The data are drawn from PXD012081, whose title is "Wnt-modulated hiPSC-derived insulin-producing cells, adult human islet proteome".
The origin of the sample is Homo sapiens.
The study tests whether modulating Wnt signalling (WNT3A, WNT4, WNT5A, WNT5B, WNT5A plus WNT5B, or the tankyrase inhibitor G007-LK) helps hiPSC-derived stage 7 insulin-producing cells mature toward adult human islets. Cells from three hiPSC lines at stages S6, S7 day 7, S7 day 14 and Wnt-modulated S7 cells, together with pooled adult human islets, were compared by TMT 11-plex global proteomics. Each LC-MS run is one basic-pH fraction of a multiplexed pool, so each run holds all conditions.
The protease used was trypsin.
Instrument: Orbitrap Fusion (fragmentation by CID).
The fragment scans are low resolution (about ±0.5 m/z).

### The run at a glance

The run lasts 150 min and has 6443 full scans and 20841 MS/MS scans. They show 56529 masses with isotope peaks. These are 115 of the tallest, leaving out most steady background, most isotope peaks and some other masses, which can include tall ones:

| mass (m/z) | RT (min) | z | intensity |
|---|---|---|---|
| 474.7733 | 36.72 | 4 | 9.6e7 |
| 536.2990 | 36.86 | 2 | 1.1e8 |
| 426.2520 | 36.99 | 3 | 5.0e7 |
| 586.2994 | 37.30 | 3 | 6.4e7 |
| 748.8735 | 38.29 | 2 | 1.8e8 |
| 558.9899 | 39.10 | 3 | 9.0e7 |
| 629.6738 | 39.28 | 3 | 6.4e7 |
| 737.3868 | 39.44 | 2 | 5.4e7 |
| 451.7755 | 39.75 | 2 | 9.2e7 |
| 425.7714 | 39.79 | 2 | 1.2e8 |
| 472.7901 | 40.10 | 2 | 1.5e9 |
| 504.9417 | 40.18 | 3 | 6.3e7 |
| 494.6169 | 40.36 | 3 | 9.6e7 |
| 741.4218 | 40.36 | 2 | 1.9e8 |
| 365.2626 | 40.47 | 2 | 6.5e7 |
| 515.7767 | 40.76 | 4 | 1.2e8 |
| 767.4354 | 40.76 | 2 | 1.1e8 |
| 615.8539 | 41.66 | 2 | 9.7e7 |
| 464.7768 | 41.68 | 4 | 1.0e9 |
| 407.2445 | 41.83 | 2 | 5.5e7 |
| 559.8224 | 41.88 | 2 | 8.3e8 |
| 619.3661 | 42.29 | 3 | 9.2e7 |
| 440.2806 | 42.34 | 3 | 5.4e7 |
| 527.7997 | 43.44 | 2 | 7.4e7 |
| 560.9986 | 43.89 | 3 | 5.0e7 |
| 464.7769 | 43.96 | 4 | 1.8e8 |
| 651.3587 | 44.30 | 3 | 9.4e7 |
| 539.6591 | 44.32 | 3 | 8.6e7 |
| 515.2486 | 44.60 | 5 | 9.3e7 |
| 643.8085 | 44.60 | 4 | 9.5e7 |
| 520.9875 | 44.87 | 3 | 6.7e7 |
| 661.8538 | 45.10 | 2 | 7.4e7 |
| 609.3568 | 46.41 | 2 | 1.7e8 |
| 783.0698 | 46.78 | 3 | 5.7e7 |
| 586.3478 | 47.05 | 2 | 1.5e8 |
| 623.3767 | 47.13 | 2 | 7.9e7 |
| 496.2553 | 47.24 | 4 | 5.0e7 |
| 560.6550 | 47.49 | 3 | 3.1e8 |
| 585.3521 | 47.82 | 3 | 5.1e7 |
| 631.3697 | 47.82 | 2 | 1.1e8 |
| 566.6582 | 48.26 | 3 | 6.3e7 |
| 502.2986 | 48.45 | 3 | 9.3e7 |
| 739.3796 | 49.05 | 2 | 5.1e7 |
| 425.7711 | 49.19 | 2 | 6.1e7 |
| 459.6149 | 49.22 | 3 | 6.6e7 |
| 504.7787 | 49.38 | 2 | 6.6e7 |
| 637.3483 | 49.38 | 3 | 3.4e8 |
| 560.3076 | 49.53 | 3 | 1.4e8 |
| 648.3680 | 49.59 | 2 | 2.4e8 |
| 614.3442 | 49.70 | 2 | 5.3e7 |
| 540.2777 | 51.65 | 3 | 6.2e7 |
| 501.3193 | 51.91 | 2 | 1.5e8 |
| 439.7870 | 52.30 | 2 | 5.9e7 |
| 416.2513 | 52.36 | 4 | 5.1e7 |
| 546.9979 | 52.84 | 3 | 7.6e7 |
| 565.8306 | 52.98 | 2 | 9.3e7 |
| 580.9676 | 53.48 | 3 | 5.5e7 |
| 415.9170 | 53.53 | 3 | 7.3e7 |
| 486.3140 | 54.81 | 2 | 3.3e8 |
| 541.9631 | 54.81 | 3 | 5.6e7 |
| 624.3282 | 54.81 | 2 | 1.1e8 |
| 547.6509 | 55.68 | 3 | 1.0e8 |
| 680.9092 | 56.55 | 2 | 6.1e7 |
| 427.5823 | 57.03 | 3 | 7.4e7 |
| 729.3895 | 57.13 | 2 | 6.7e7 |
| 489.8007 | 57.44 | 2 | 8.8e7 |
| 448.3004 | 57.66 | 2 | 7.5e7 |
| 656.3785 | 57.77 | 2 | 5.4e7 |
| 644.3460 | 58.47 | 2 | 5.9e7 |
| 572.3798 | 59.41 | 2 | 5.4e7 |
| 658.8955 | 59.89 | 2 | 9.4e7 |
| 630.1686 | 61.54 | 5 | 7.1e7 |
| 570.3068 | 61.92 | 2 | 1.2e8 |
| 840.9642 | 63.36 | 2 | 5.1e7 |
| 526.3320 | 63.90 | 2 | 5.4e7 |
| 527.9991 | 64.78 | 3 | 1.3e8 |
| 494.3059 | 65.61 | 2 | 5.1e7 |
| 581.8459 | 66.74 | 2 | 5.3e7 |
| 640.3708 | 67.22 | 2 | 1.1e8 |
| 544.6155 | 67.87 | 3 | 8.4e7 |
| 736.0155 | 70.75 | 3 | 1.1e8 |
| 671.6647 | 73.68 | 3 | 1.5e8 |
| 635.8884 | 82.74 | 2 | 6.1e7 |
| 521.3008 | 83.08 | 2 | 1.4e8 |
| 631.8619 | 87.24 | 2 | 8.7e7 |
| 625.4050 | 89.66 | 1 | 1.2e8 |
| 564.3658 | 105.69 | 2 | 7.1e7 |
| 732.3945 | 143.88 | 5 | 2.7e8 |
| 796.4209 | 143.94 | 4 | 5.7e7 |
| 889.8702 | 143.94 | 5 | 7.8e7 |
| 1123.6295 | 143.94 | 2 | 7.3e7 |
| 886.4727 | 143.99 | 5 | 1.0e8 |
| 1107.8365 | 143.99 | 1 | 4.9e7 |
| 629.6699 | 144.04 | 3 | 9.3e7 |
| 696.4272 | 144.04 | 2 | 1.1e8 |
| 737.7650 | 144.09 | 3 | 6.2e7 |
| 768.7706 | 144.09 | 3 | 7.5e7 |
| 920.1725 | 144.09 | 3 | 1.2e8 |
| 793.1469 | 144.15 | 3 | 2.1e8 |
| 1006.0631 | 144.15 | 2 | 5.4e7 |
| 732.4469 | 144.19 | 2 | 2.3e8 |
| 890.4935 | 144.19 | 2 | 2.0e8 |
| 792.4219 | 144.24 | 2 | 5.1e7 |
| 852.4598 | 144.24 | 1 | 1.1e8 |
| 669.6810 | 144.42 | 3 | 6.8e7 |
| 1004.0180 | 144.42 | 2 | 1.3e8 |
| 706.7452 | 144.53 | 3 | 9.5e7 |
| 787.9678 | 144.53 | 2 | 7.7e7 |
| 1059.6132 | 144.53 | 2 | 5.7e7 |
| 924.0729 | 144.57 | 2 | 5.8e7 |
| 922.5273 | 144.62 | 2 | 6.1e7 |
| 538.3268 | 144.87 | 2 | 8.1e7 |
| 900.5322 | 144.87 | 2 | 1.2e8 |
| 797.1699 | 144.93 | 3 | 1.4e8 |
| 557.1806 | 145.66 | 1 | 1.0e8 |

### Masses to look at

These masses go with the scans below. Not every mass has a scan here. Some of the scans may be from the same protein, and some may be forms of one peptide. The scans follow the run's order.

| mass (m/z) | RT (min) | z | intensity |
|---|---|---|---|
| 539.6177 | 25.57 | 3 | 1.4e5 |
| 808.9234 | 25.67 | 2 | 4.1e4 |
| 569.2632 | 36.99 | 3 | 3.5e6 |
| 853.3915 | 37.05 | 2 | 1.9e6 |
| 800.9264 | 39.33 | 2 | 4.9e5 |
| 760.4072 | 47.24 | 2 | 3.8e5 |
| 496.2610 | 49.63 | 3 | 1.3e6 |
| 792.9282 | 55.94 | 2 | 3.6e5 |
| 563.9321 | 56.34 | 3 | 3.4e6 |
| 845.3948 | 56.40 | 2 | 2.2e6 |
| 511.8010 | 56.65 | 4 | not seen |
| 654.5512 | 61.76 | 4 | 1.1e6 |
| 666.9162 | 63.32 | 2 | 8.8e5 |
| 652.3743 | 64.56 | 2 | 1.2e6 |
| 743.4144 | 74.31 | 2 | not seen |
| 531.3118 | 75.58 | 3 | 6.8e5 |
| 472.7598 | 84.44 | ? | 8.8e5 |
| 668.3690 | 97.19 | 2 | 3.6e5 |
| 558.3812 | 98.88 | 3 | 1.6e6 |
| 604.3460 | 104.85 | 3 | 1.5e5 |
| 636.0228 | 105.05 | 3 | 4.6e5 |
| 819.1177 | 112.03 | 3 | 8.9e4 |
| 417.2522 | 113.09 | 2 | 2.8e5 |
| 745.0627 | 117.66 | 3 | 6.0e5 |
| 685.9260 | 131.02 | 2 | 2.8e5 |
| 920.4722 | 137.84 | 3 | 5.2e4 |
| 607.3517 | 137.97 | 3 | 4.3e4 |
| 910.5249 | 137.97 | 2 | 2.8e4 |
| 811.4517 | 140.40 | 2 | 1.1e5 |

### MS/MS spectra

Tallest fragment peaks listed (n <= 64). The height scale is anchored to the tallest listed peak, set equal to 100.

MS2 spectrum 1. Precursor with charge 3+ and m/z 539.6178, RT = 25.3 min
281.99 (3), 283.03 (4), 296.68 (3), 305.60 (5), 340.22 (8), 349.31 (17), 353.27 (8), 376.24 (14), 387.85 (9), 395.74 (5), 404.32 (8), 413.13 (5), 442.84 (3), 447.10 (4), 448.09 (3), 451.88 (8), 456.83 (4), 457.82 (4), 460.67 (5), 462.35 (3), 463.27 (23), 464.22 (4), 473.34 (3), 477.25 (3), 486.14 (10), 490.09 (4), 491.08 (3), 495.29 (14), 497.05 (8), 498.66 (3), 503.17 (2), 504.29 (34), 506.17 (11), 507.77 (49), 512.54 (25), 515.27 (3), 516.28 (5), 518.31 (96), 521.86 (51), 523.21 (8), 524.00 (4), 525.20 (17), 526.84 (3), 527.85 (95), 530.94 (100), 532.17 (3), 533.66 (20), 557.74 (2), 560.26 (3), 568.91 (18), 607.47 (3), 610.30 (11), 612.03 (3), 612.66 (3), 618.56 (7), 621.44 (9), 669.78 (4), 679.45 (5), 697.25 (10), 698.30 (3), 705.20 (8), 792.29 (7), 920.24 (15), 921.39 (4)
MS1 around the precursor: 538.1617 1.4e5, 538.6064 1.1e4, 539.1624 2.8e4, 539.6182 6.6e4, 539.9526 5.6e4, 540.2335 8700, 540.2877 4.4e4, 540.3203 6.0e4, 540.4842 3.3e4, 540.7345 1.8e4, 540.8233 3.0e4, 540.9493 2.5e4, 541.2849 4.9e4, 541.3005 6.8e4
Interpreted peaks:
376.24 → y1 +K(tmt)
463.27 → y2 +S
610.30 → y3 +M(ox)
697.25 → y4 +S
349.31 → y4++
413.13 → y5++ +Q
456.83 → y6++ +S
705.20 → b4
353.27 → b4++
792.29 → b5 +S
460.67 → b6++ +Q
504.29 → b7++ +S
621.44 → b9++ +M(ox)S
404.32 → y5-H2O++
387.85 → b5-H2O++
495.29 → b7-H2O++
568.91 → b8-H2O++
533.66 → precursor-H2O+++
464.22 → y2 isotope
698.30 → y4 isotope
Possible identities:
* (tmt)-IM(ox)QSSQSM(ox)SK(tmt): confident, 99%
Source protein: Attractin (ATRN, O75882)

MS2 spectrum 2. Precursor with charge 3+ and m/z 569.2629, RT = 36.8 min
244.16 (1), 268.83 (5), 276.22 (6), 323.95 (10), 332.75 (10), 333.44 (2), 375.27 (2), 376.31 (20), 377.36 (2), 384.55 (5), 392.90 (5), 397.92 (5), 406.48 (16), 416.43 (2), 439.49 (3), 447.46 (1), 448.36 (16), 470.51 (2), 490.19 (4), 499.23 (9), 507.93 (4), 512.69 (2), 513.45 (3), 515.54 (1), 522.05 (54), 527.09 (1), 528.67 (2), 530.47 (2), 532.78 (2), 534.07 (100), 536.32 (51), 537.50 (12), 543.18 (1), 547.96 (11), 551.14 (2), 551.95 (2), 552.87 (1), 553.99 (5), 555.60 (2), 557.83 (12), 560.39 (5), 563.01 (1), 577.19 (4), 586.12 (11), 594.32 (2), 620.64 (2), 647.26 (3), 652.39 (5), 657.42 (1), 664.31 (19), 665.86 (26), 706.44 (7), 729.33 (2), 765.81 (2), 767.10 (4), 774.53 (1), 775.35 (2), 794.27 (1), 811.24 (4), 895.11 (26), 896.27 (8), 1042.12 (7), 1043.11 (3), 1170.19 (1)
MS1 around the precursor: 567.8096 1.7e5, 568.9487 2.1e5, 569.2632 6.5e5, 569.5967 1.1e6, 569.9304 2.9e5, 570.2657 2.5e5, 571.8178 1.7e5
Interpreted peaks:
376.31 → y1 +K(tmt)
536.32 → y2 +C(cam)
268.83 → y2++
664.31 → y3 +Q
332.75 → y3++
811.24 → y4 +F
406.48 → y4++
652.39 → b3 +(tmt)-C(cam)DM(ox)
767.10 → b4 +D
895.11 → b5 +Q
448.36 → b5++
522.05 → b6++ +F
586.12 → b7++ +Q
665.86 → b8++ +C(cam)
647.26 → y3-NH3
512.69 → b6-H2O++
377.36 → y1 isotope
537.50 → y2 isotope
896.27 → b5 isotope
Possible identities:
* (tmt)-C(cam)DM(ox)DQFQC(cam)K(tmt): confident, 99%
Source protein: Prolow-density lipoprotein receptor-related protein 1 (LRP1, Q07954)

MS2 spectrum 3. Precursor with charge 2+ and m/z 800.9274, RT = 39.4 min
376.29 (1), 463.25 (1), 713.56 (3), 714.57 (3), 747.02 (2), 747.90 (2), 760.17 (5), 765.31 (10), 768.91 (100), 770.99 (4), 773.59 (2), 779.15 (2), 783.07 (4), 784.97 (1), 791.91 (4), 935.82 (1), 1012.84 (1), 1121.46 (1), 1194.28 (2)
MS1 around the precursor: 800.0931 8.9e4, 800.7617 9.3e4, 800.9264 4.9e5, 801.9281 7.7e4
Interpreted peaks:
376.29 → y1 +K(tmt)
463.25 → y2 +S
1121.46 → b8-NH3
791.91 → precursor-H2O++
Possible identities:
* (tmt)-IM(ox)QSSQSMSK(tmt): leaning, 65%
* (tmt)-IMQSSQSM(ox)SK(tmt): doubtful, 20%
The doubt is over which residue is modified.
Source protein: Attractin (ATRN, O75882)

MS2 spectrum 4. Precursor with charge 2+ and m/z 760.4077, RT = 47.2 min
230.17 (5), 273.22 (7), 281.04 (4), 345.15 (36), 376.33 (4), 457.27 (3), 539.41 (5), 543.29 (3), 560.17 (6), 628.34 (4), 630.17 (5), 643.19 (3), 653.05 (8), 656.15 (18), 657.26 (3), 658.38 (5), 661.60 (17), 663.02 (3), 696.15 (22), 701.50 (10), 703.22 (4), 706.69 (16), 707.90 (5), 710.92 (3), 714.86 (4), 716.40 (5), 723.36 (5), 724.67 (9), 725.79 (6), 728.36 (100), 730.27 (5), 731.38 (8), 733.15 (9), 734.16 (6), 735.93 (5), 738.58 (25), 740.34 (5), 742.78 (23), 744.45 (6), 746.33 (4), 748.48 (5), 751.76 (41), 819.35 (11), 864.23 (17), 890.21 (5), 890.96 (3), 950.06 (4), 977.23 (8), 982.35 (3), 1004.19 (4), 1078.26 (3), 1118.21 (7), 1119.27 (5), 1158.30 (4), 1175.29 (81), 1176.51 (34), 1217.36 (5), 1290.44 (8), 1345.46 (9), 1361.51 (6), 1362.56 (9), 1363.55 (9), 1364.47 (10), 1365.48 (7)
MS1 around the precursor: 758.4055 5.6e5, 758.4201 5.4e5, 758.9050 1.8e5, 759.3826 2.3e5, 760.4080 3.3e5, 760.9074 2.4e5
Interpreted peaks:
630.17 → y5
864.23 → y7 +YA
977.23 → y8 +L
1078.26 → y9 +T
1175.29 → y10 +P
345.15 → b1 +(tmt)-D
656.15 → b4 +PTL
819.35 → b5 +Y
890.21 → b6 +A
1004.19 → b7 +N
1118.21 → b8 +N
1217.36 → b9 +V
1345.46 → b10 +Q
1158.30 → y10-NH3
657.26 → b4 isotope
1119.27 → b8 isotope
Possible identities:
* (tmt)-DPTLYANNVQR: confident, 99%
Source protein: Lysophospholipid acyltransferase LPCAT4 (LPCAT4, Q643R3)

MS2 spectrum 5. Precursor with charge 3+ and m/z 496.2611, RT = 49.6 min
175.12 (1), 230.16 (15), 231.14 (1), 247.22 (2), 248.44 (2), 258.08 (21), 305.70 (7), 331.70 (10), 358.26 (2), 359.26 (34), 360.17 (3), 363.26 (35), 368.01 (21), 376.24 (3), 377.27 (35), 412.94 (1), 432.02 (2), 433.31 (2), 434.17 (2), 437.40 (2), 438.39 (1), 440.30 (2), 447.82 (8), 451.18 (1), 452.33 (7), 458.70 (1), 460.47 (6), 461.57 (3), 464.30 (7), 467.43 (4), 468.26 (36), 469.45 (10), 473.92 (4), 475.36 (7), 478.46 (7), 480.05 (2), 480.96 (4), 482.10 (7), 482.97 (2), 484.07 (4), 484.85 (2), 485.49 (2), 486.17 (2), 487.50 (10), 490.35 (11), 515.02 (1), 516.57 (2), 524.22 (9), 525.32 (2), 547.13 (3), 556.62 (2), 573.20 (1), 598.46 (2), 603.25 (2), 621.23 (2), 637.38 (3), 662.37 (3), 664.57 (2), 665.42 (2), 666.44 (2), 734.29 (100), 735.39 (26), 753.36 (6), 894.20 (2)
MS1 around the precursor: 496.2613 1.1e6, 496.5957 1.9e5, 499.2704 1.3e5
Interpreted peaks:
524.22 → y4
637.38 → y5 +L
734.29 → y6 +P
368.01 → y6++
447.82 → y7++ +C(cam)
359.26 → b1 +(tmt)-E
753.36 → b4 +HPC(cam)
487.50 → y8-H2O++
468.26 → a2
377.27 → b4++ or y9+++
490.35 → precursor-H2O+++
360.17 → b1 isotope
525.32 → y4 isotope
735.39 → y6 isotope
Possible identities:
* (tmt)-EHPC(cam)PLSYVR: confident, 99%
Source protein: tRNA-dihydrouridine(16/17) synthase [NAD(P)(+)]-like (DUS1L, Q6P1R4)

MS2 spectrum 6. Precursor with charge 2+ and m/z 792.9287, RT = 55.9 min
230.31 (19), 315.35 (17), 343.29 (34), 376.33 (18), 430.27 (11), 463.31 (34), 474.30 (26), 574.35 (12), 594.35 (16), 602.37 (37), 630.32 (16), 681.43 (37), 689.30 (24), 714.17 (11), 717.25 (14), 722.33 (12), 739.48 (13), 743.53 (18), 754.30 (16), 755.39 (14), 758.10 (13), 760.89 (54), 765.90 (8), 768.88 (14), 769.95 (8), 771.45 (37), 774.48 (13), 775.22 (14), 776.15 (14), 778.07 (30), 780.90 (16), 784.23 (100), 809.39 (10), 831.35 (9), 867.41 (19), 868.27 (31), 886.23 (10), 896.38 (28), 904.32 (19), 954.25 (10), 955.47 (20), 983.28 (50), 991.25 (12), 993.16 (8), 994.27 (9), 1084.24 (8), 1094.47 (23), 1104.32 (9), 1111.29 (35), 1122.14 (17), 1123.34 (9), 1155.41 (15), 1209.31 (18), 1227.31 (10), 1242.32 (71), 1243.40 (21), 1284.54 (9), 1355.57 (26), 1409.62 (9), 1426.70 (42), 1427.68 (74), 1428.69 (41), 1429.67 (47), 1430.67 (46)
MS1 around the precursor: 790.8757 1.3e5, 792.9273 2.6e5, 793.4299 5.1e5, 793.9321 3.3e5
Interpreted peaks:
376.33 → y1 +K(tmt)
463.31 → y2 +S
594.35 → y3 +M
681.43 → y4 +S
809.39 → y5 +Q
896.38 → y6 +S
983.28 → y7 +S
1111.29 → y8 +Q
1242.32 → y9 +M
343.29 → b1 +(tmt)-I
474.30 → b2 +M
602.37 → b3 +Q
689.30 → b4 +S
776.15 → b5 +S
904.32 → b6 +Q
991.25 → b7 +S
1209.31 → b9 +MS
886.23 → b6-H2O
1104.32 → b8-H2O
315.35 → a1
574.35 → a3
1094.47 → y8-NH3 or a8
784.23 → precursor-H2O++
1243.40 → y9 isotope
Possible identities:
* (tmt)-IMQSSQSMSK(tmt): confident, 99%
Source protein: Attractin (ATRN, O75882)

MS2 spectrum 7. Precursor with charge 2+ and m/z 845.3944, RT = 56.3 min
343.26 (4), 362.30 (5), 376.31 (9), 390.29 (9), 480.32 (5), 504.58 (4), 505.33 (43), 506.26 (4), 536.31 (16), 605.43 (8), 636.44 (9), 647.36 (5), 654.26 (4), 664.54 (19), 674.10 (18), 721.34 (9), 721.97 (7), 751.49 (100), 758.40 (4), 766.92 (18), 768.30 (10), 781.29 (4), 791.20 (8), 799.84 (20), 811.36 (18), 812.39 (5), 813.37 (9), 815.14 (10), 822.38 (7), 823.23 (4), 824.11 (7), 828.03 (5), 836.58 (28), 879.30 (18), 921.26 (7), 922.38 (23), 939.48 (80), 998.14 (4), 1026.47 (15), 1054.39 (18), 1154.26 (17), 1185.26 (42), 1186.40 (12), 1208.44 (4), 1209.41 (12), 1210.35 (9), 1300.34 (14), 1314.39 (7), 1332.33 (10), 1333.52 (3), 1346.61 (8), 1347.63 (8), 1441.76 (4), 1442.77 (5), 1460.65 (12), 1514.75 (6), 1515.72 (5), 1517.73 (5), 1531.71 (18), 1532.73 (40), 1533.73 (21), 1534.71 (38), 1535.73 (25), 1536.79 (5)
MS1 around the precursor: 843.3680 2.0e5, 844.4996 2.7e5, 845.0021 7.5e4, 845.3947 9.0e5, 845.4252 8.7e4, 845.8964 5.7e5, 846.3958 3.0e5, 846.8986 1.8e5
Against scan 2, this peptide measures about 15.99 Da lighter. Recurring here: scan 2's y1, y2, y3 and y4. Shifted by that mass: that scan's b3 to 636.44, b4 to 751.49, b5 to 879.30.
Interpreted peaks:
376.31 → y1 +K(tmt)
536.31 → y2 +C(cam)
664.54 → y3 +Q
811.36 → y4 +F
939.48 → y5 +Q
1054.39 → y6 +D
1185.26 → y7 +M
1300.34 → y8 +D
390.29 → b1 +(tmt)-C(cam)
505.33 → b2 +D
636.44 → b3 +M
751.49 → b4 +D
879.30 → b5 +Q
1026.47 → b6 +F
1154.26 → b7 +Q
1314.39 → b8 +C(cam)
647.36 → y3-NH3
922.38 → y5-NH3
362.30 → a1
836.58 → precursor-H2O++
506.26 → b2 isotope
812.39 → y4 isotope
1186.40 → y7 isotope
Possible identities:
* (tmt)-C(cam)DMDQFQC(cam)K(tmt): confident, 99%
Source protein: Prolow-density lipoprotein receptor-related protein 1 (LRP1, Q07954)

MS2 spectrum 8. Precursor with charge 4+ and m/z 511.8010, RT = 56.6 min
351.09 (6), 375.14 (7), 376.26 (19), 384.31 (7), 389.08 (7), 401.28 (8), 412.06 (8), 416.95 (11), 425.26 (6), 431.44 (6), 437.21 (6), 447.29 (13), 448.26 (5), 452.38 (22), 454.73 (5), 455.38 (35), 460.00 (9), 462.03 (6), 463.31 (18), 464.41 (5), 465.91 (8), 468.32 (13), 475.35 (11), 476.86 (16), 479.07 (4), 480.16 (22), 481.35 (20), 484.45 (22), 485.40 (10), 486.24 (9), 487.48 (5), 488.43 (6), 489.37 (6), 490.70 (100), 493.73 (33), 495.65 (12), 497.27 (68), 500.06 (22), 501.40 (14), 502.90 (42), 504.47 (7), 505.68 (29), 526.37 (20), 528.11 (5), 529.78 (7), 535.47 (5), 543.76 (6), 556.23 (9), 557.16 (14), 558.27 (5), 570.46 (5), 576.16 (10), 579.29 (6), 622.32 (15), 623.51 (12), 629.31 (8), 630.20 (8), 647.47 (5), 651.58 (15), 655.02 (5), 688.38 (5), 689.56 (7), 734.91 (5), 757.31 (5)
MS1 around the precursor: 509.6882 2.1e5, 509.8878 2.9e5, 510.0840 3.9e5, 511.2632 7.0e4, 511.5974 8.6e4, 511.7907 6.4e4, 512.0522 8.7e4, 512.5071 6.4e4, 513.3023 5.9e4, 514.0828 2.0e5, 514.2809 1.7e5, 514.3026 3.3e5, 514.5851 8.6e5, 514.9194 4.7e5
Interpreted peaks:
376.26 → y1 +K(tmt)
463.31 → y2 +S
468.32 → b2 +(tmt)-TH
490.70 → b9+++
576.16 → b6++ or y3
464.41 → y2 isotope
Possible identities:
* (tmt)-THPDK(tmt)ITGC(cam)LSK(tmt): fairly confident, 95%
Source protein: Dedicator of cytokinesis protein 4 (DOCK4, Q8N1I0)

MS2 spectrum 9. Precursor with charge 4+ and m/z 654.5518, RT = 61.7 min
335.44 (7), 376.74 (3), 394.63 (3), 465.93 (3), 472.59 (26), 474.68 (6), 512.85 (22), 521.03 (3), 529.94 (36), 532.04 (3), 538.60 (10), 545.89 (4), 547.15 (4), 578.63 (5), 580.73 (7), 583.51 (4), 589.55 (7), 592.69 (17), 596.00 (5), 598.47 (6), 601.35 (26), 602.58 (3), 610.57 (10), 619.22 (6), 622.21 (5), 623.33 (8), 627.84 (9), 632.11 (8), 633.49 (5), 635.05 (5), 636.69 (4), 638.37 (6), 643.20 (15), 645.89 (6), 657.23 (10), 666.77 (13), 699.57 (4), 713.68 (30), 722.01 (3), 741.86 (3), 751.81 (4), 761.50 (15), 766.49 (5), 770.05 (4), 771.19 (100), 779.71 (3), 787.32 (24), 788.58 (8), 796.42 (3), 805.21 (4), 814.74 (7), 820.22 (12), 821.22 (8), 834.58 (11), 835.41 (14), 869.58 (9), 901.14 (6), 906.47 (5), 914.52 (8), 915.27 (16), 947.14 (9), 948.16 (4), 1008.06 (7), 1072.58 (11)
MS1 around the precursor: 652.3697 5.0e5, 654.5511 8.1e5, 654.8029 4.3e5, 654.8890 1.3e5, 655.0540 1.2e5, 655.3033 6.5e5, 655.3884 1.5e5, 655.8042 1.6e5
Interpreted peaks:
601.35 → y4
787.32 → y5 +W
538.60 → y7++ +QC(cam)
596.00 → y8++ +D
592.69 → b6++
657.23 → b7++ +E
713.68 → b8++ +L
771.19 → b9++ +D
835.41 → b10++ +Q
915.27 → b11++ +C(cam)
1008.06 → b12++ +W
1072.58 → b13++ +E
Possible identities:
* (tmt)-YTGDK(tmt)C(cam)ELDQC(cam)WEHC(cam)R: confident, 99%
Source protein: Prolow-density lipoprotein receptor-related protein 1 (LRP1, Q07954)

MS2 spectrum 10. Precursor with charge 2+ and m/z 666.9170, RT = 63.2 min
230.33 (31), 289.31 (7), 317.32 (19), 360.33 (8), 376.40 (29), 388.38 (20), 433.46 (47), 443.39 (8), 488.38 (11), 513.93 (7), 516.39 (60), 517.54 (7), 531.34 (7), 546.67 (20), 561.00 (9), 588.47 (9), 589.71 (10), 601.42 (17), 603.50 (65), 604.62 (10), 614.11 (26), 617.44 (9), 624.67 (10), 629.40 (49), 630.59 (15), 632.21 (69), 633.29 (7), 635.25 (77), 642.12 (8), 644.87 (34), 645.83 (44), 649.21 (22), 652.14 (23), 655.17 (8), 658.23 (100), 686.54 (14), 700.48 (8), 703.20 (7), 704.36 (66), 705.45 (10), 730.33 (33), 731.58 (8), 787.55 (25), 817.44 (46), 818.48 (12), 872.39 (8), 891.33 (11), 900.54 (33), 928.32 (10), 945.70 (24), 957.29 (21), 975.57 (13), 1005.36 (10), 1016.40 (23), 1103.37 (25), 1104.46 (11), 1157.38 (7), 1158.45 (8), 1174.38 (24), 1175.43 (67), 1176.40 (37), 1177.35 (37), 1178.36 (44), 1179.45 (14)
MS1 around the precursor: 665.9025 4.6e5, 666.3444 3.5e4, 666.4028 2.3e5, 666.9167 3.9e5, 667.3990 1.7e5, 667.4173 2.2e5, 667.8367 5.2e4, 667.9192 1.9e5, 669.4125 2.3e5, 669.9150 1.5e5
Interpreted peaks:
376.40 → y1 +K(tmt)
433.46 → y2 +G
546.67 → y3 +L
603.50 → y4 +G
704.36 → y5 +T
817.44 → y6 +L
945.70 → y7 +Q
317.32 → b1 +(tmt)-S
388.38 → b2 +A
516.39 → b3 +Q
629.40 → b4 +L
730.33 → b5 +T
787.55 → b6 +G
900.54 → b7 +L
686.54 → y5-H2O
289.31 → a1
360.33 → a2
488.38 → a3
658.23 → precursor-H2O++
517.54 → b3 isotope
604.62 → y4 isotope
630.59 → b4 isotope
705.45 → y5 isotope
818.48 → y6 isotope
Possible identities:
* (tmt)-SAQLTGLGK(tmt): confident, 99%
Source protein: Protein sidekick-2 (SDK2, Q58EX2)

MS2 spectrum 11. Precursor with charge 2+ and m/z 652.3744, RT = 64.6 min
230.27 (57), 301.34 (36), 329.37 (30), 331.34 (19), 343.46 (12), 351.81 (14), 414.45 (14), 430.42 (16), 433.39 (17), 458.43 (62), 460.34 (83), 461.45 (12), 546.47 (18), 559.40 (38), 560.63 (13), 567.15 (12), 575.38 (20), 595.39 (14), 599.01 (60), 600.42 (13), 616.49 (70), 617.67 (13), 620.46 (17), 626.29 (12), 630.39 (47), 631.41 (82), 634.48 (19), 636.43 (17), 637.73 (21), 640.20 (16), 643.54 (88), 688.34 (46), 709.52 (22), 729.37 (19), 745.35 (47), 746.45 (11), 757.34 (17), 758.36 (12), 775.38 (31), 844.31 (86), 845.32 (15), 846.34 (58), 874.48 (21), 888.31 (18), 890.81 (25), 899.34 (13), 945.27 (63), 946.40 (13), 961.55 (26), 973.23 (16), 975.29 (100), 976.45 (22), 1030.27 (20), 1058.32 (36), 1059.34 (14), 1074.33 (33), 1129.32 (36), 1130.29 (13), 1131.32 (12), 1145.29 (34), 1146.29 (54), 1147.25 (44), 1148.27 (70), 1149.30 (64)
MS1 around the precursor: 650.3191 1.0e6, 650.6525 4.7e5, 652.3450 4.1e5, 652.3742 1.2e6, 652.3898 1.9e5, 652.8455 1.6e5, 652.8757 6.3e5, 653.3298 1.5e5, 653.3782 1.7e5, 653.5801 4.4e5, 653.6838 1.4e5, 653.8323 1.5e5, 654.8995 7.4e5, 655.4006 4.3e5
Interpreted peaks:
616.49 → y6
745.35 → y7 +E
874.48 → y8 +E
975.29 → y9 +T
329.37 → b1 +(tmt)-V
430.42 → b2 +T
559.40 → b3 +E
688.34 → b4 +E
775.38 → b5 +S
888.31 → b6 +L
945.27 → b7 +G
757.34 → b5-H2O
301.34 → a1
643.54 → precursor-H2O++
617.67 → y6 isotope
746.45 → y7 isotope
946.40 → b7 isotope
976.45 → y9 isotope
Possible identities:
* (tmt)-VTEESLGLAR: confident, 99%
Source protein: KN motif and ankyrin repeat domain-containing protein 4 (KANK4, Q5T7N3)

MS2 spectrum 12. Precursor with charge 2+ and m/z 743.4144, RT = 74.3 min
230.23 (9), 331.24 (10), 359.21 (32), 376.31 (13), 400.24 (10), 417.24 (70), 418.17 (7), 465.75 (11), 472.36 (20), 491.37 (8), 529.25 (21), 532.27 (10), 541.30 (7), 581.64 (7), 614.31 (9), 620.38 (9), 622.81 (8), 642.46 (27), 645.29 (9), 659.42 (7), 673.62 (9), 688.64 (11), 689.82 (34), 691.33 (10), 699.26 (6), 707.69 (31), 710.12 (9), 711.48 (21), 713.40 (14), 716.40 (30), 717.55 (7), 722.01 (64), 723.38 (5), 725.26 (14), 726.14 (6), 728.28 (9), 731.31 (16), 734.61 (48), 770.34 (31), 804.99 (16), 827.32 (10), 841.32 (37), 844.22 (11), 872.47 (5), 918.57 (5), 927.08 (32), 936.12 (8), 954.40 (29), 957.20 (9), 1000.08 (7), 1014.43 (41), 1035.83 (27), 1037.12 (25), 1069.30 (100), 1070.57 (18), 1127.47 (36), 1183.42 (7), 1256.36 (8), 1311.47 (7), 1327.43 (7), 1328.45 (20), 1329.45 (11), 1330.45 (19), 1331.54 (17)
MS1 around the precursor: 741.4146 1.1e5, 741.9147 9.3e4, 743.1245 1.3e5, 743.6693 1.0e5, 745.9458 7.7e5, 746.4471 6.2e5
Interpreted peaks:
417.24 → y3 +NQR
532.27 → y4 +D
645.29 → y5 +I
716.40 → y6 +A
844.22 → y7 +Q
957.20 → y8 +L
1014.43 → y9 +G
1127.47 → y10 +L
359.21 → b1 +(tmt)-E
472.36 → b2 +L
529.25 → b3 +G
642.46 → b4 +L
770.34 → b5 +Q
841.32 → b6 +A
954.40 → b7 +I
1069.30 → b8 +D
1183.42 → b9 +N
1311.47 → b10 +Q
400.24 → y3-NH3
699.26 → y6-NH3
827.32 → y7-NH3
331.24 → a1
614.31 → a4
734.61 → precursor-H2O++
418.17 → y3 isotope
717.55 → y6 isotope
Possible identities:
* (tmt)-ELGLQAIDNQR: confident, 99%
Source protein: ADP-ribosylation factor-like protein 10 (ARL10, Q8N8L6)

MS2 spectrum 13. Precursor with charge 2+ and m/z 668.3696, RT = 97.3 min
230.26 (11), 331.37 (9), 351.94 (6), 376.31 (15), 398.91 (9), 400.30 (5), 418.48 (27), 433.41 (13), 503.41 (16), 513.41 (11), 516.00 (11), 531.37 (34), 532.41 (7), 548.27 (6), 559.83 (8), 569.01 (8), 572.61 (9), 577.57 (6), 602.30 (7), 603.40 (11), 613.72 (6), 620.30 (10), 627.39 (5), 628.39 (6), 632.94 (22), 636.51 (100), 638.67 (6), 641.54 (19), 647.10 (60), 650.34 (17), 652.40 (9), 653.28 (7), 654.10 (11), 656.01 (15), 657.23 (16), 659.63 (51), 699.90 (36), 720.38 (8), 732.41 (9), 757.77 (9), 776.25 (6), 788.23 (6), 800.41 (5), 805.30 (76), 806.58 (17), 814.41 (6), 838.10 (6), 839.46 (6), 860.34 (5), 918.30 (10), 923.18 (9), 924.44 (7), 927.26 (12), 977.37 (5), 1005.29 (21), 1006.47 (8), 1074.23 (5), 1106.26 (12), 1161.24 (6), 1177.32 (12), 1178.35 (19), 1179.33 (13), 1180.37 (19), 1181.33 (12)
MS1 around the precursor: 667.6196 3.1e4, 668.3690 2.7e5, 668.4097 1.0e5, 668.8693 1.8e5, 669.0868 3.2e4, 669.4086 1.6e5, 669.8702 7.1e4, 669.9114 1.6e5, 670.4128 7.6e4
Interpreted peaks:
805.30 → y7
918.30 → y8 +L
1005.29 → y9 +S
331.37 → b1 +(tmt)-T
531.37 → b3 +SL
628.39 → b4 +P
620.30 → y5-NH3
788.23 → y7-NH3
400.30 → b2-H2O
513.41 → b3-H2O
503.41 → a3 or y9++
659.63 → precursor-H2O++
532.41 → b3 isotope
1006.47 → y9 isotope
Possible identities:
* (tmt)-TSLPAPMFSR: confident, 99%
Source protein: Oxysterol-binding protein-related protein 2 (OSBPL2, Q9H1P3)

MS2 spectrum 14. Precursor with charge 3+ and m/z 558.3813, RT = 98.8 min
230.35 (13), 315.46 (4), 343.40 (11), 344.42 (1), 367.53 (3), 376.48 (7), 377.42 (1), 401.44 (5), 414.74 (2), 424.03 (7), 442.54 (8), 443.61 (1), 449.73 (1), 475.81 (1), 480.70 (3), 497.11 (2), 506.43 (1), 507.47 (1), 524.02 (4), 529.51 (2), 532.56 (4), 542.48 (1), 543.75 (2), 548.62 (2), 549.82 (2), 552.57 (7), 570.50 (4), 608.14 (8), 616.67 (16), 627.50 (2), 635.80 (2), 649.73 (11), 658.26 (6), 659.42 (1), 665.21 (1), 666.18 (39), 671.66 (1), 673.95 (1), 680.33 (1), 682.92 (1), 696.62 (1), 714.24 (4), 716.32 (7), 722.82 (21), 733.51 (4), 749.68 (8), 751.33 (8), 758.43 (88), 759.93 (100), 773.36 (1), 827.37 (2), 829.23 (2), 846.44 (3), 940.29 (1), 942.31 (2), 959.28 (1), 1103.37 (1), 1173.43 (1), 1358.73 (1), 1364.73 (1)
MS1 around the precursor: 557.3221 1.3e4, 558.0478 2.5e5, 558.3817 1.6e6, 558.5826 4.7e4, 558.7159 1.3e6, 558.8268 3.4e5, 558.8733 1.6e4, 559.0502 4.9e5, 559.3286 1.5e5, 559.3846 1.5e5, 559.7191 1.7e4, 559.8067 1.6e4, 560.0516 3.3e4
Interpreted peaks:
376.48 → y1 +K(tmt)
733.51 → y2 +K(tmt)
367.53 → y2++
424.03 → y3++ +L
480.70 → y4++ +I
524.02 → y5++ +S
616.67 → y7++ +QG
666.18 → y8++ +V
343.40 → b1 +(tmt)-L
442.54 → b2 +V
570.50 → b3 +Q
649.73 → b8++
315.46 → a1
377.42 → y1 isotope
443.61 → b2 isotope
Possible identities:
* (tmt)-LVQGSILK(tmt)K(tmt): confident, 99%
Source protein: Proliferating cell nuclear antigen (PCNA, P12004)

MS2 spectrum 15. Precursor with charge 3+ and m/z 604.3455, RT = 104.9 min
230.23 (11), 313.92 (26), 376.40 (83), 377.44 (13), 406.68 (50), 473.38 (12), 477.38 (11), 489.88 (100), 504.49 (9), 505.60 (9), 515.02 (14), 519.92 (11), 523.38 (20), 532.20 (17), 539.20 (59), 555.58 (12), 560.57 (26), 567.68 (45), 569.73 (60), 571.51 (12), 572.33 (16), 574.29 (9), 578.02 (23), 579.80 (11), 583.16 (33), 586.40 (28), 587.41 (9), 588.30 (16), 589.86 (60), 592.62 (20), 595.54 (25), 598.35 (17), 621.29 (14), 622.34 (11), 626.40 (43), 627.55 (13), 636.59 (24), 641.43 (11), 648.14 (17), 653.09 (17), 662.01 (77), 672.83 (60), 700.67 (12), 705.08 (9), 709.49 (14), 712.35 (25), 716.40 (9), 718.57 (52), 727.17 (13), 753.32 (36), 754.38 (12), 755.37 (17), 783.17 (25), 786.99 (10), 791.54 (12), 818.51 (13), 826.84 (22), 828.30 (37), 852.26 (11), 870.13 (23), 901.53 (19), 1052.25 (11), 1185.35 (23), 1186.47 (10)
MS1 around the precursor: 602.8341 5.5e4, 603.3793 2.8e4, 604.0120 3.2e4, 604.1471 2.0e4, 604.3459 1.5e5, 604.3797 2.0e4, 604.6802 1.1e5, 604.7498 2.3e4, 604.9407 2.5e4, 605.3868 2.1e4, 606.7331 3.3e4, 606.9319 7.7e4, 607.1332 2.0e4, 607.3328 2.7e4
Interpreted peaks:
376.40 → y1 +K(tmt)
626.40 → y3 +HI
755.37 → y4 +E
515.02 → y6++ +SW
641.43 → b5
712.35 → b6 +A
783.17 → b7 +A
1185.35 → b10 +SWE
662.01 → b11++ +H
718.57 → b12++ +I
598.35 → precursor-H2O+++
377.44 → y1 isotope
627.55 → y3 isotope
1186.47 → b10 isotope
Possible identities:
* (tmt)-GPLSGAASWEHIK(tmt): confident, 99%
Source protein: tRNA-dihydrouridine(16/17) synthase [NAD(P)(+)]-like (DUS1L, Q6P1R4)

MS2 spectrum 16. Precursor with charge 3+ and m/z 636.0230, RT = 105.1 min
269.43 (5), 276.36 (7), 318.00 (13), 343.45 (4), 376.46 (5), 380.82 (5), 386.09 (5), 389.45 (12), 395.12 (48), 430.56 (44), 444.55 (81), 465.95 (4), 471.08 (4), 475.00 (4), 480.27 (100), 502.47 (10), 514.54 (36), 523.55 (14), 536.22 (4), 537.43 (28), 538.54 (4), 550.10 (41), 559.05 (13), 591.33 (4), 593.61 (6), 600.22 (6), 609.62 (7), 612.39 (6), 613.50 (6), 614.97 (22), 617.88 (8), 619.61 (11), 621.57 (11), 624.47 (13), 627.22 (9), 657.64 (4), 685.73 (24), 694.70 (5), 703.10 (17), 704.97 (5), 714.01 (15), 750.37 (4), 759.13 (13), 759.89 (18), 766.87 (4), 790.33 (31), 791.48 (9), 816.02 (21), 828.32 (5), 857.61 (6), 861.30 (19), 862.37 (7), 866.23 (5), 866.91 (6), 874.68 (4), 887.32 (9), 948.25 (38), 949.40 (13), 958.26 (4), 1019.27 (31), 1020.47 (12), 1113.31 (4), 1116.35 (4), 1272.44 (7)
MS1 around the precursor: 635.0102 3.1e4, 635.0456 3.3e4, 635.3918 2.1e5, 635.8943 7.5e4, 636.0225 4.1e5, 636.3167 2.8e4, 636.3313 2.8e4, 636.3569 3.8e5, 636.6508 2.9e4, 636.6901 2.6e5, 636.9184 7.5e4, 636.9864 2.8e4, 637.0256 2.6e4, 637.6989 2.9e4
Interpreted peaks:
502.47 → y4
790.33 → y6 +C(cam)Q
861.30 → y7 +A
948.25 → y8 +S
475.00 → y8++
1019.27 → y9 +A
1272.44 → y12 +PGV
685.73 → y13++ +P
714.01 → y14++ +G
480.27 → b2 +(tmt)-LH
537.43 → b3 +G
318.00 → b4++ +P
395.12 → b6++ +PG
887.32 → b7 +V
444.55 → b7++
523.55 → b9++ +AS
559.05 → b10++ +A
703.10 → b12++ +C(cam)Q
759.89 → b13++ +L
816.02 → b14++ +L
612.39 → y5-H2O
514.54 → b9-H2O++
750.37 → b13-H2O++
538.54 → b3 isotope
791.48 → y6 isotope
862.37 → y7 isotope
949.40 → y8 isotope
1020.47 → y9 isotope
Possible identities:
* (tmt)-LHGPPGVASAC(cam)QLLTR: confident, 99%
Source protein: Integrator complex subunit 5 (INTS5, Q6P9B9)

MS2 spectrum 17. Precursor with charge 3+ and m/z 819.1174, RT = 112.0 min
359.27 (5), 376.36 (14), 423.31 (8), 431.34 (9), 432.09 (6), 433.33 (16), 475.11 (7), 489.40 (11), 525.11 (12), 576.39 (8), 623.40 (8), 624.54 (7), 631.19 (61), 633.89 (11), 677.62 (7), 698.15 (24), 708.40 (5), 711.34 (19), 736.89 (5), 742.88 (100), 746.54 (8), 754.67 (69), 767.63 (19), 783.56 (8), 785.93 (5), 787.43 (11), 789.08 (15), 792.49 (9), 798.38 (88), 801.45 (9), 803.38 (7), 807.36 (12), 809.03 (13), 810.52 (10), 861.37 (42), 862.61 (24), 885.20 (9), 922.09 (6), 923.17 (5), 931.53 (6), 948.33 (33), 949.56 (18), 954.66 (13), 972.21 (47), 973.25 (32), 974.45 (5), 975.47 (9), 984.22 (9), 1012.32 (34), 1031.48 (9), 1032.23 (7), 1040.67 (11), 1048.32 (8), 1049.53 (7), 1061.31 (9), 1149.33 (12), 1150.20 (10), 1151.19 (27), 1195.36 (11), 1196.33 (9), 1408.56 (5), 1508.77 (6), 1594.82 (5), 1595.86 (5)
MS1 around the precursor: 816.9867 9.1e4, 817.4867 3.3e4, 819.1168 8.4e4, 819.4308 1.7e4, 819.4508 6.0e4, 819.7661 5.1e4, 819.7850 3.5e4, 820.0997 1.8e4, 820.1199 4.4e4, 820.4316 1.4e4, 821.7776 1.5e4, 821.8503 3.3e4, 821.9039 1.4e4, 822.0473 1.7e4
Interpreted peaks:
376.36 → y1 +K(tmt)
489.40 → y2 +L
576.39 → y3 +S
677.62 → y4 +T
861.37 → y6 +PS
431.34 → y6++
948.33 → y7 +S
742.88 → y12++
785.93 → y13++ +S
711.34 → b5
798.38 → b6 +S
885.20 → b7 +S
972.21 → b8 +S
698.15 → b12++
754.67 → b13++ +I
1594.82 → b14 +S
984.22 → b18++
789.08 → b14-H2O++
1031.48 → b19-H2O++
973.25 → b8 isotope
1595.86 → b14 isotope
Possible identities:
* (tmt)-EPPASSSSPPVEISPSTSLK(tmt): confident, 99%
Source protein: KN motif and ankyrin repeat domain-containing protein 4 (KANK4, Q5T7N3)

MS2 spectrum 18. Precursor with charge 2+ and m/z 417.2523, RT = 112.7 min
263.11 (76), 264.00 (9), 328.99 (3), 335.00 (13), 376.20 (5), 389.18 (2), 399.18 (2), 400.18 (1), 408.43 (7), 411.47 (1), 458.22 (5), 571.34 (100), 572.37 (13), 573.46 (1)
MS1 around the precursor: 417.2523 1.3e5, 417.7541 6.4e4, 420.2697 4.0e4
Interpreted peaks: no assignments
Possible identities: unidentified

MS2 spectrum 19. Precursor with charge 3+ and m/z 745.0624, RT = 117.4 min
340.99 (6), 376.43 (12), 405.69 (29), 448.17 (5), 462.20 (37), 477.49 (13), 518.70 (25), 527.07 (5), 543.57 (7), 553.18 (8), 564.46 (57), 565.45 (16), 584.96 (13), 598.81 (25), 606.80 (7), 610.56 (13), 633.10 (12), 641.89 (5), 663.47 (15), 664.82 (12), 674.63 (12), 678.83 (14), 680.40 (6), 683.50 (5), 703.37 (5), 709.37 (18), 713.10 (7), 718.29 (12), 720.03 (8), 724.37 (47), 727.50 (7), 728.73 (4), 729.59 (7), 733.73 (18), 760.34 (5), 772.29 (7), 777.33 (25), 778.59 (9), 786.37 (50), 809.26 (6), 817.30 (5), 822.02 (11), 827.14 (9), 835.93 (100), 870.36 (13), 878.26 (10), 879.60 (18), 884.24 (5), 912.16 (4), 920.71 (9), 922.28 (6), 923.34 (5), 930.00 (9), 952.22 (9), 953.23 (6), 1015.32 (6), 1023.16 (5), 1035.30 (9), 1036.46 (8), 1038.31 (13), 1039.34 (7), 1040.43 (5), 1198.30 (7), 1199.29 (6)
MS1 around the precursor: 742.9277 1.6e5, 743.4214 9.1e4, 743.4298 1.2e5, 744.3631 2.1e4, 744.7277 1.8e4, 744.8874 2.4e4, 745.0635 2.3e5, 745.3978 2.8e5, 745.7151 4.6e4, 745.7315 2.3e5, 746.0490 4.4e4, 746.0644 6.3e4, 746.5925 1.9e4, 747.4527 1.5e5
Interpreted peaks:
376.43 → y1 +K(tmt)
477.49 → y2 +T
564.46 → y3 +S
663.47 → y4 +V
713.10 → y10++
543.57 → b3 +(tmt)-EAL
680.40 → b4 +H
340.99 → b4++
462.20 → b6++ +EL
518.70 → b7++ +L
598.81 → b8++ +C(cam)
678.83 → b9++ +C(cam)
786.37 → b11++ +TN
720.03 → b10-H2O++
920.71 → b14-H2O++
565.45 → y3 isotope
Possible identities:
* (tmt)-EALHELLC(cam)C(cam)TNVSTK(tmt): confident, 99%
Source protein: Integrator complex subunit 4 (INTS4, Q96HW7)

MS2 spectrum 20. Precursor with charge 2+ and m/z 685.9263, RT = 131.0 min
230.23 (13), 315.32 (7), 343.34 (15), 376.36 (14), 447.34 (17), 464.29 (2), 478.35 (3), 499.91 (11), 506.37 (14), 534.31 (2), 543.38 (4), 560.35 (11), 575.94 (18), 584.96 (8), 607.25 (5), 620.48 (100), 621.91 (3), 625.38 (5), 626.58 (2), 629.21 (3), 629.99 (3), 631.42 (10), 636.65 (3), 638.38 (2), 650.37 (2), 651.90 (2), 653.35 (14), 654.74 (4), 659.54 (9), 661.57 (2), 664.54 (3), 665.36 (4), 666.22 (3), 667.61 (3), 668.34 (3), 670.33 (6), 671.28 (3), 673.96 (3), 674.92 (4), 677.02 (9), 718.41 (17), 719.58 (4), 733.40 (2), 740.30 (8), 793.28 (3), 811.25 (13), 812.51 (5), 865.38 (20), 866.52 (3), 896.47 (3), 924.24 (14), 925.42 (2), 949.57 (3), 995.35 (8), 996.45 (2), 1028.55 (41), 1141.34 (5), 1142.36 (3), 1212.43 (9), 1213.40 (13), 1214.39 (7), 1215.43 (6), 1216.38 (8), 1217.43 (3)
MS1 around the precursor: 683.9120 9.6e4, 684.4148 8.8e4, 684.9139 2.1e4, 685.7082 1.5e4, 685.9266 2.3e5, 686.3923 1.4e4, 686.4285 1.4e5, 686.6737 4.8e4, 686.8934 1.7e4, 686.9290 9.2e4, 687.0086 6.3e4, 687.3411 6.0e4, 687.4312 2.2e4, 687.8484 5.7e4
Interpreted peaks:
376.36 → y1 +K(tmt)
447.34 → y2 +A
560.35 → y3 +I
631.42 → y4 +A
718.41 → y5 +S
865.38 → y6 +F
1028.55 → y7 +Y
343.34 → b1 +(tmt)-I
506.37 → b2 +Y
653.35 → b3 +F
740.30 → b4 +S
811.25 → b5 +A
995.35 → b7 +IA
543.38 → y3-NH3
793.28 → b5-H2O
315.32 → a1
478.35 → a2
625.38 → a3
896.47 → a6
677.02 → precursor-H2O++
719.58 → y5 isotope
866.52 → y6 isotope
996.45 → b7 isotope
Possible identities:
* (tmt)-IYFSAIAK(tmt): confident, 99%
Source protein: WASH complex subunit 5 (WASHC5, Q12768)

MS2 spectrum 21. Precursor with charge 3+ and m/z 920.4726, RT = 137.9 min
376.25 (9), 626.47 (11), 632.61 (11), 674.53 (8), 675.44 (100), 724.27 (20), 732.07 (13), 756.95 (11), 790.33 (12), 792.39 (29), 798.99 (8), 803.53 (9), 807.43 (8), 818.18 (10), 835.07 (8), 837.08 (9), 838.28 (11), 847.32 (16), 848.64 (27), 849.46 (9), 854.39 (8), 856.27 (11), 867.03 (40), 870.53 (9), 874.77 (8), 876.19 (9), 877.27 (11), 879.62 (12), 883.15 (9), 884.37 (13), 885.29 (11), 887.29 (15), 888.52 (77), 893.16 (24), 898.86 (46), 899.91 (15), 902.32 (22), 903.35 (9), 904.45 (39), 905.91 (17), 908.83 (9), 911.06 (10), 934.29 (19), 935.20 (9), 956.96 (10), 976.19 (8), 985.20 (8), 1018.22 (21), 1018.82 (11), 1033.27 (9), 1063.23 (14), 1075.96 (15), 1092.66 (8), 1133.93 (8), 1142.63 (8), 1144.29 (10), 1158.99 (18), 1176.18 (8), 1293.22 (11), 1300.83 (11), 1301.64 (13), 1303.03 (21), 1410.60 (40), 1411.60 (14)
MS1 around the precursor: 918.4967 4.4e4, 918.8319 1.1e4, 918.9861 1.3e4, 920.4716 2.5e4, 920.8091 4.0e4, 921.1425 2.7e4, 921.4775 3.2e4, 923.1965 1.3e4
Interpreted peaks:
790.33 → y8
847.32 → y9 +G
934.29 → y10 +S
1063.23 → y11 +E
1410.60 → y14 +YAL
798.99 → y16++ +AD
884.37 → y18++ +GL
1018.82 → y20++ +RI
1075.96 → y21++ +D
724.27 → b4
675.44 → b10++
756.95 → b11++ +Y
792.39 → b12++ +A
956.96 → b15++ +LES
985.20 → b16++ +G
1142.63 → b20++
1293.22 → b23++ +IST
904.45 → b14-H2O++
935.20 → y10 isotope
1411.60 → y14 isotope
Possible identities:
* (tmt)-YSEDRIGLADYALESGGASVISTR: confident, 99%
Source protein: SUN domain-containing protein 2 (SUN2, Q9UH99)

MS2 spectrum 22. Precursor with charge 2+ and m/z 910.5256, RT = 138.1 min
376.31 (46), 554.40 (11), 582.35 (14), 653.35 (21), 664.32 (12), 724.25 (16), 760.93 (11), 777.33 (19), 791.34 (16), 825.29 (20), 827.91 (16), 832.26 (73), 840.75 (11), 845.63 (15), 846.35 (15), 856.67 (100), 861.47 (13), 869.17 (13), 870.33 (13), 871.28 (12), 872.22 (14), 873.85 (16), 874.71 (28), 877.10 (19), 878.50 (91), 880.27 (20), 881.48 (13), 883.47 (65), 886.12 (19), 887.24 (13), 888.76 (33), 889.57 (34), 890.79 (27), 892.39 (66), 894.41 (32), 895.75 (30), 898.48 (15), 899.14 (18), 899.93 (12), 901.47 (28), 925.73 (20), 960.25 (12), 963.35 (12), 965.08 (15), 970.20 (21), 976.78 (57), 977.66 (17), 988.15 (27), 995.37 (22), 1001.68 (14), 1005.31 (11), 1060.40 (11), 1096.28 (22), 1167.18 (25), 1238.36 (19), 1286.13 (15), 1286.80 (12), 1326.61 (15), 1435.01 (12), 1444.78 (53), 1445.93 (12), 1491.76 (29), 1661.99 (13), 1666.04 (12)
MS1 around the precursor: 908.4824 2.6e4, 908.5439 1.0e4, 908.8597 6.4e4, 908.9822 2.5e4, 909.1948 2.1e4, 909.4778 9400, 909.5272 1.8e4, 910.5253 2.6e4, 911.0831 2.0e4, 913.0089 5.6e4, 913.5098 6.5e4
Interpreted peaks:
376.31 → y1 +K(tmt)
832.26 → y5
995.37 → y6 +Y
1096.28 → y7 +T
1238.36 → y9 +AA
1491.76 → y12 +GPV
582.35 → b4
653.35 → b5 +A
724.25 → b6 +A
825.29 → b7 +T
1444.78 → b12
901.47 → precursor-H2O++
1445.93 → b12 isotope
Possible identities:
* (tmt)-VGPVAATYPMLN(deam)K(tmt): confident, 98%
Source protein: Inositol-3-phosphate synthase 1 (ISYNA1, Q9NPH2)

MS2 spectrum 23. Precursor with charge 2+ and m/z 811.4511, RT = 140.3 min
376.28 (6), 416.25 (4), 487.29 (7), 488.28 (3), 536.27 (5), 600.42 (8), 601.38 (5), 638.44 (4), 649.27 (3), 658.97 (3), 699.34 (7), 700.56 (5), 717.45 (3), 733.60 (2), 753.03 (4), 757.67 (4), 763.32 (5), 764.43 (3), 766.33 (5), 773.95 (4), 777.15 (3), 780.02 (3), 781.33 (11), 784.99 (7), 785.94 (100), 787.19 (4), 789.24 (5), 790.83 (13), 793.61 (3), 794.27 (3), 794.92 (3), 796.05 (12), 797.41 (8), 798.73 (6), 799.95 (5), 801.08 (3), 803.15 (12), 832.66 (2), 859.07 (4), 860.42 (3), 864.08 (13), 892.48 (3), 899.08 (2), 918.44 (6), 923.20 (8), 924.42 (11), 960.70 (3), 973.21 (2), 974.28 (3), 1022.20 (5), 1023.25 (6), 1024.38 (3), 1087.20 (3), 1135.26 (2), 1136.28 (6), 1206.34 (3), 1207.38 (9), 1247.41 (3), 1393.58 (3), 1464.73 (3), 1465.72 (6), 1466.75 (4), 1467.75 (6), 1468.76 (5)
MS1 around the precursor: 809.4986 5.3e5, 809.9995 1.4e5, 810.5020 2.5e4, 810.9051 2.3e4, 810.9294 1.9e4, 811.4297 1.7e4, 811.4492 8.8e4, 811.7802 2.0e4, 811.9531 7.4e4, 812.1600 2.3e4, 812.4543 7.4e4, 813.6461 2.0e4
Interpreted peaks:
376.28 → y1 +K(tmt)
536.27 → y2 +C(cam)
649.27 → y3 +L
763.32 → y4 +N
416.25 → b1 +(tmt)-W
487.29 → b2 +A
600.42 → b3 +L
699.34 → b4 +V
488.28 → b2 isotope
764.43 → y4 isotope
Possible identities:
* (tmt)-WALVC(cam)NLC(cam)K(tmt): fairly confident, 90%
Source protein: Protein Jade-3 (JADE3, Q92613)

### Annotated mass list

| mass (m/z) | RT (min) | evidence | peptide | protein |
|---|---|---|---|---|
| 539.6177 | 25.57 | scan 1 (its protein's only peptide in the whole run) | (tmt)-IM(ox)QSSQSM(ox)SK(tmt) | ATRN (rests on one peptide) |
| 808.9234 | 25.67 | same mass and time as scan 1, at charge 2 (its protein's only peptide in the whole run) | (tmt)-IM(ox)QSSQSM(ox)SK(tmt) | ATRN (rests on one peptide) |
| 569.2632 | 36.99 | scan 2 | (tmt)-C(cam)DM(ox)DQFQC(cam)K(tmt) | LRP1 |
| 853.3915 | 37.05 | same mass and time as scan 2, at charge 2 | (tmt)-C(cam)DM(ox)DQFQC(cam)K(tmt) | LRP1 |
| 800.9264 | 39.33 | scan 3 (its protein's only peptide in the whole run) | (tmt)-IM(ox)QSSQSMSK(tmt) (site uncertain) | ATRN (rests on one peptide) |
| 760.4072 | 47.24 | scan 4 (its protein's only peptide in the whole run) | (tmt)-DPTLYANNVQR | LPCAT4 (rests on one peptide) |
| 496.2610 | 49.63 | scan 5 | (tmt)-EHPC(cam)PLSYVR | DUS1L |
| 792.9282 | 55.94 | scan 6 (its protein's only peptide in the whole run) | (tmt)-IMQSSQSMSK(tmt) | ATRN (rests on one peptide) |
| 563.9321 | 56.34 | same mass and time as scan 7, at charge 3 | (tmt)-C(cam)DMDQFQC(cam)K(tmt) | LRP1 |
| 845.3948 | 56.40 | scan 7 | (tmt)-C(cam)DMDQFQC(cam)K(tmt) | LRP1 |
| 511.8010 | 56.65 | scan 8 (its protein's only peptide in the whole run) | (tmt)-THPDK(tmt)ITGC(cam)LSK(tmt) | DOCK4 (rests on one peptide) |
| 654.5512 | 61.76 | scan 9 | (tmt)-YTGDK(tmt)C(cam)ELDQC(cam)WEHC(cam)R | LRP1 |
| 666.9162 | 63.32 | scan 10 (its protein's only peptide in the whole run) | (tmt)-SAQLTGLGK(tmt) | SDK2 (rests on one peptide) |
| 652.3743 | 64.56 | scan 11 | (tmt)-VTEESLGLAR | KANK4 |
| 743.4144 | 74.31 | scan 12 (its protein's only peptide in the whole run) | (tmt)-ELGLQAIDNQR | ARL10 (rests on one peptide) |
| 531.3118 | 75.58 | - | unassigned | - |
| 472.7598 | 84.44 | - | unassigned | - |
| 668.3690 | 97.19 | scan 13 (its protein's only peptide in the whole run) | (tmt)-TSLPAPMFSR | OSBPL2 (rests on one peptide) |
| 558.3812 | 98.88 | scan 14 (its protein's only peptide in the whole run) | (tmt)-LVQGSILK(tmt)K(tmt) | PCNA (rests on one peptide) |
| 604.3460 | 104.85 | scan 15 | (tmt)-GPLSGAASWEHIK(tmt) | DUS1L |
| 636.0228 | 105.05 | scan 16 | (tmt)-LHGPPGVASAC(cam)QLLTR | INTS5 |
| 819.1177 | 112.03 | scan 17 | (tmt)-EPPASSSSPPVEISPSTSLK(tmt) | KANK4 |
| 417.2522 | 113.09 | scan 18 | unassigned | - |
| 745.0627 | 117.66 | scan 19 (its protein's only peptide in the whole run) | (tmt)-EALHELLC(cam)C(cam)TNVSTK(tmt) | INTS4 (rests on one peptide) |
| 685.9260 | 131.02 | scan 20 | (tmt)-IYFSAIAK(tmt) | WASHC5 |
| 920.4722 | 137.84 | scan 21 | (tmt)-YSEDRIGLADYALESGGASVISTR | SUN2 |
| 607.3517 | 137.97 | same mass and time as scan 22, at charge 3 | (tmt)-VGPVAATYPMLN(deam)K(tmt) | ISYNA1 |
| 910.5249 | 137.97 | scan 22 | (tmt)-VGPVAATYPMLN(deam)K(tmt) | ISYNA1 |
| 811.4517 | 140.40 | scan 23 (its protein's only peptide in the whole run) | (tmt)-WALVC(cam)NLC(cam)K(tmt) | JADE3 (rests on one peptide) |

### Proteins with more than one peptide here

- Scans 2, 7 and 9: 2 peptides of Prolow-density lipoprotein receptor-related protein 1 (LRP1, Q07954). These scans cover residues 3613-3621 and 4226-4241 of its 4544 residues.
- Scans 5 and 15: 2 peptides of tRNA-dihydrouridine(16/17) synthase [NAD(P)(+)]-like (DUS1L, Q6P1R4). These scans cover residues 183-195 and 262-271 of its 473 residues.
- Scans 11 and 17: 2 peptides of KN motif and ankyrin repeat domain-containing protein 4 (KANK4, Q5T7N3). These scans cover residues 327-336 and 623-642 of its 995 residues.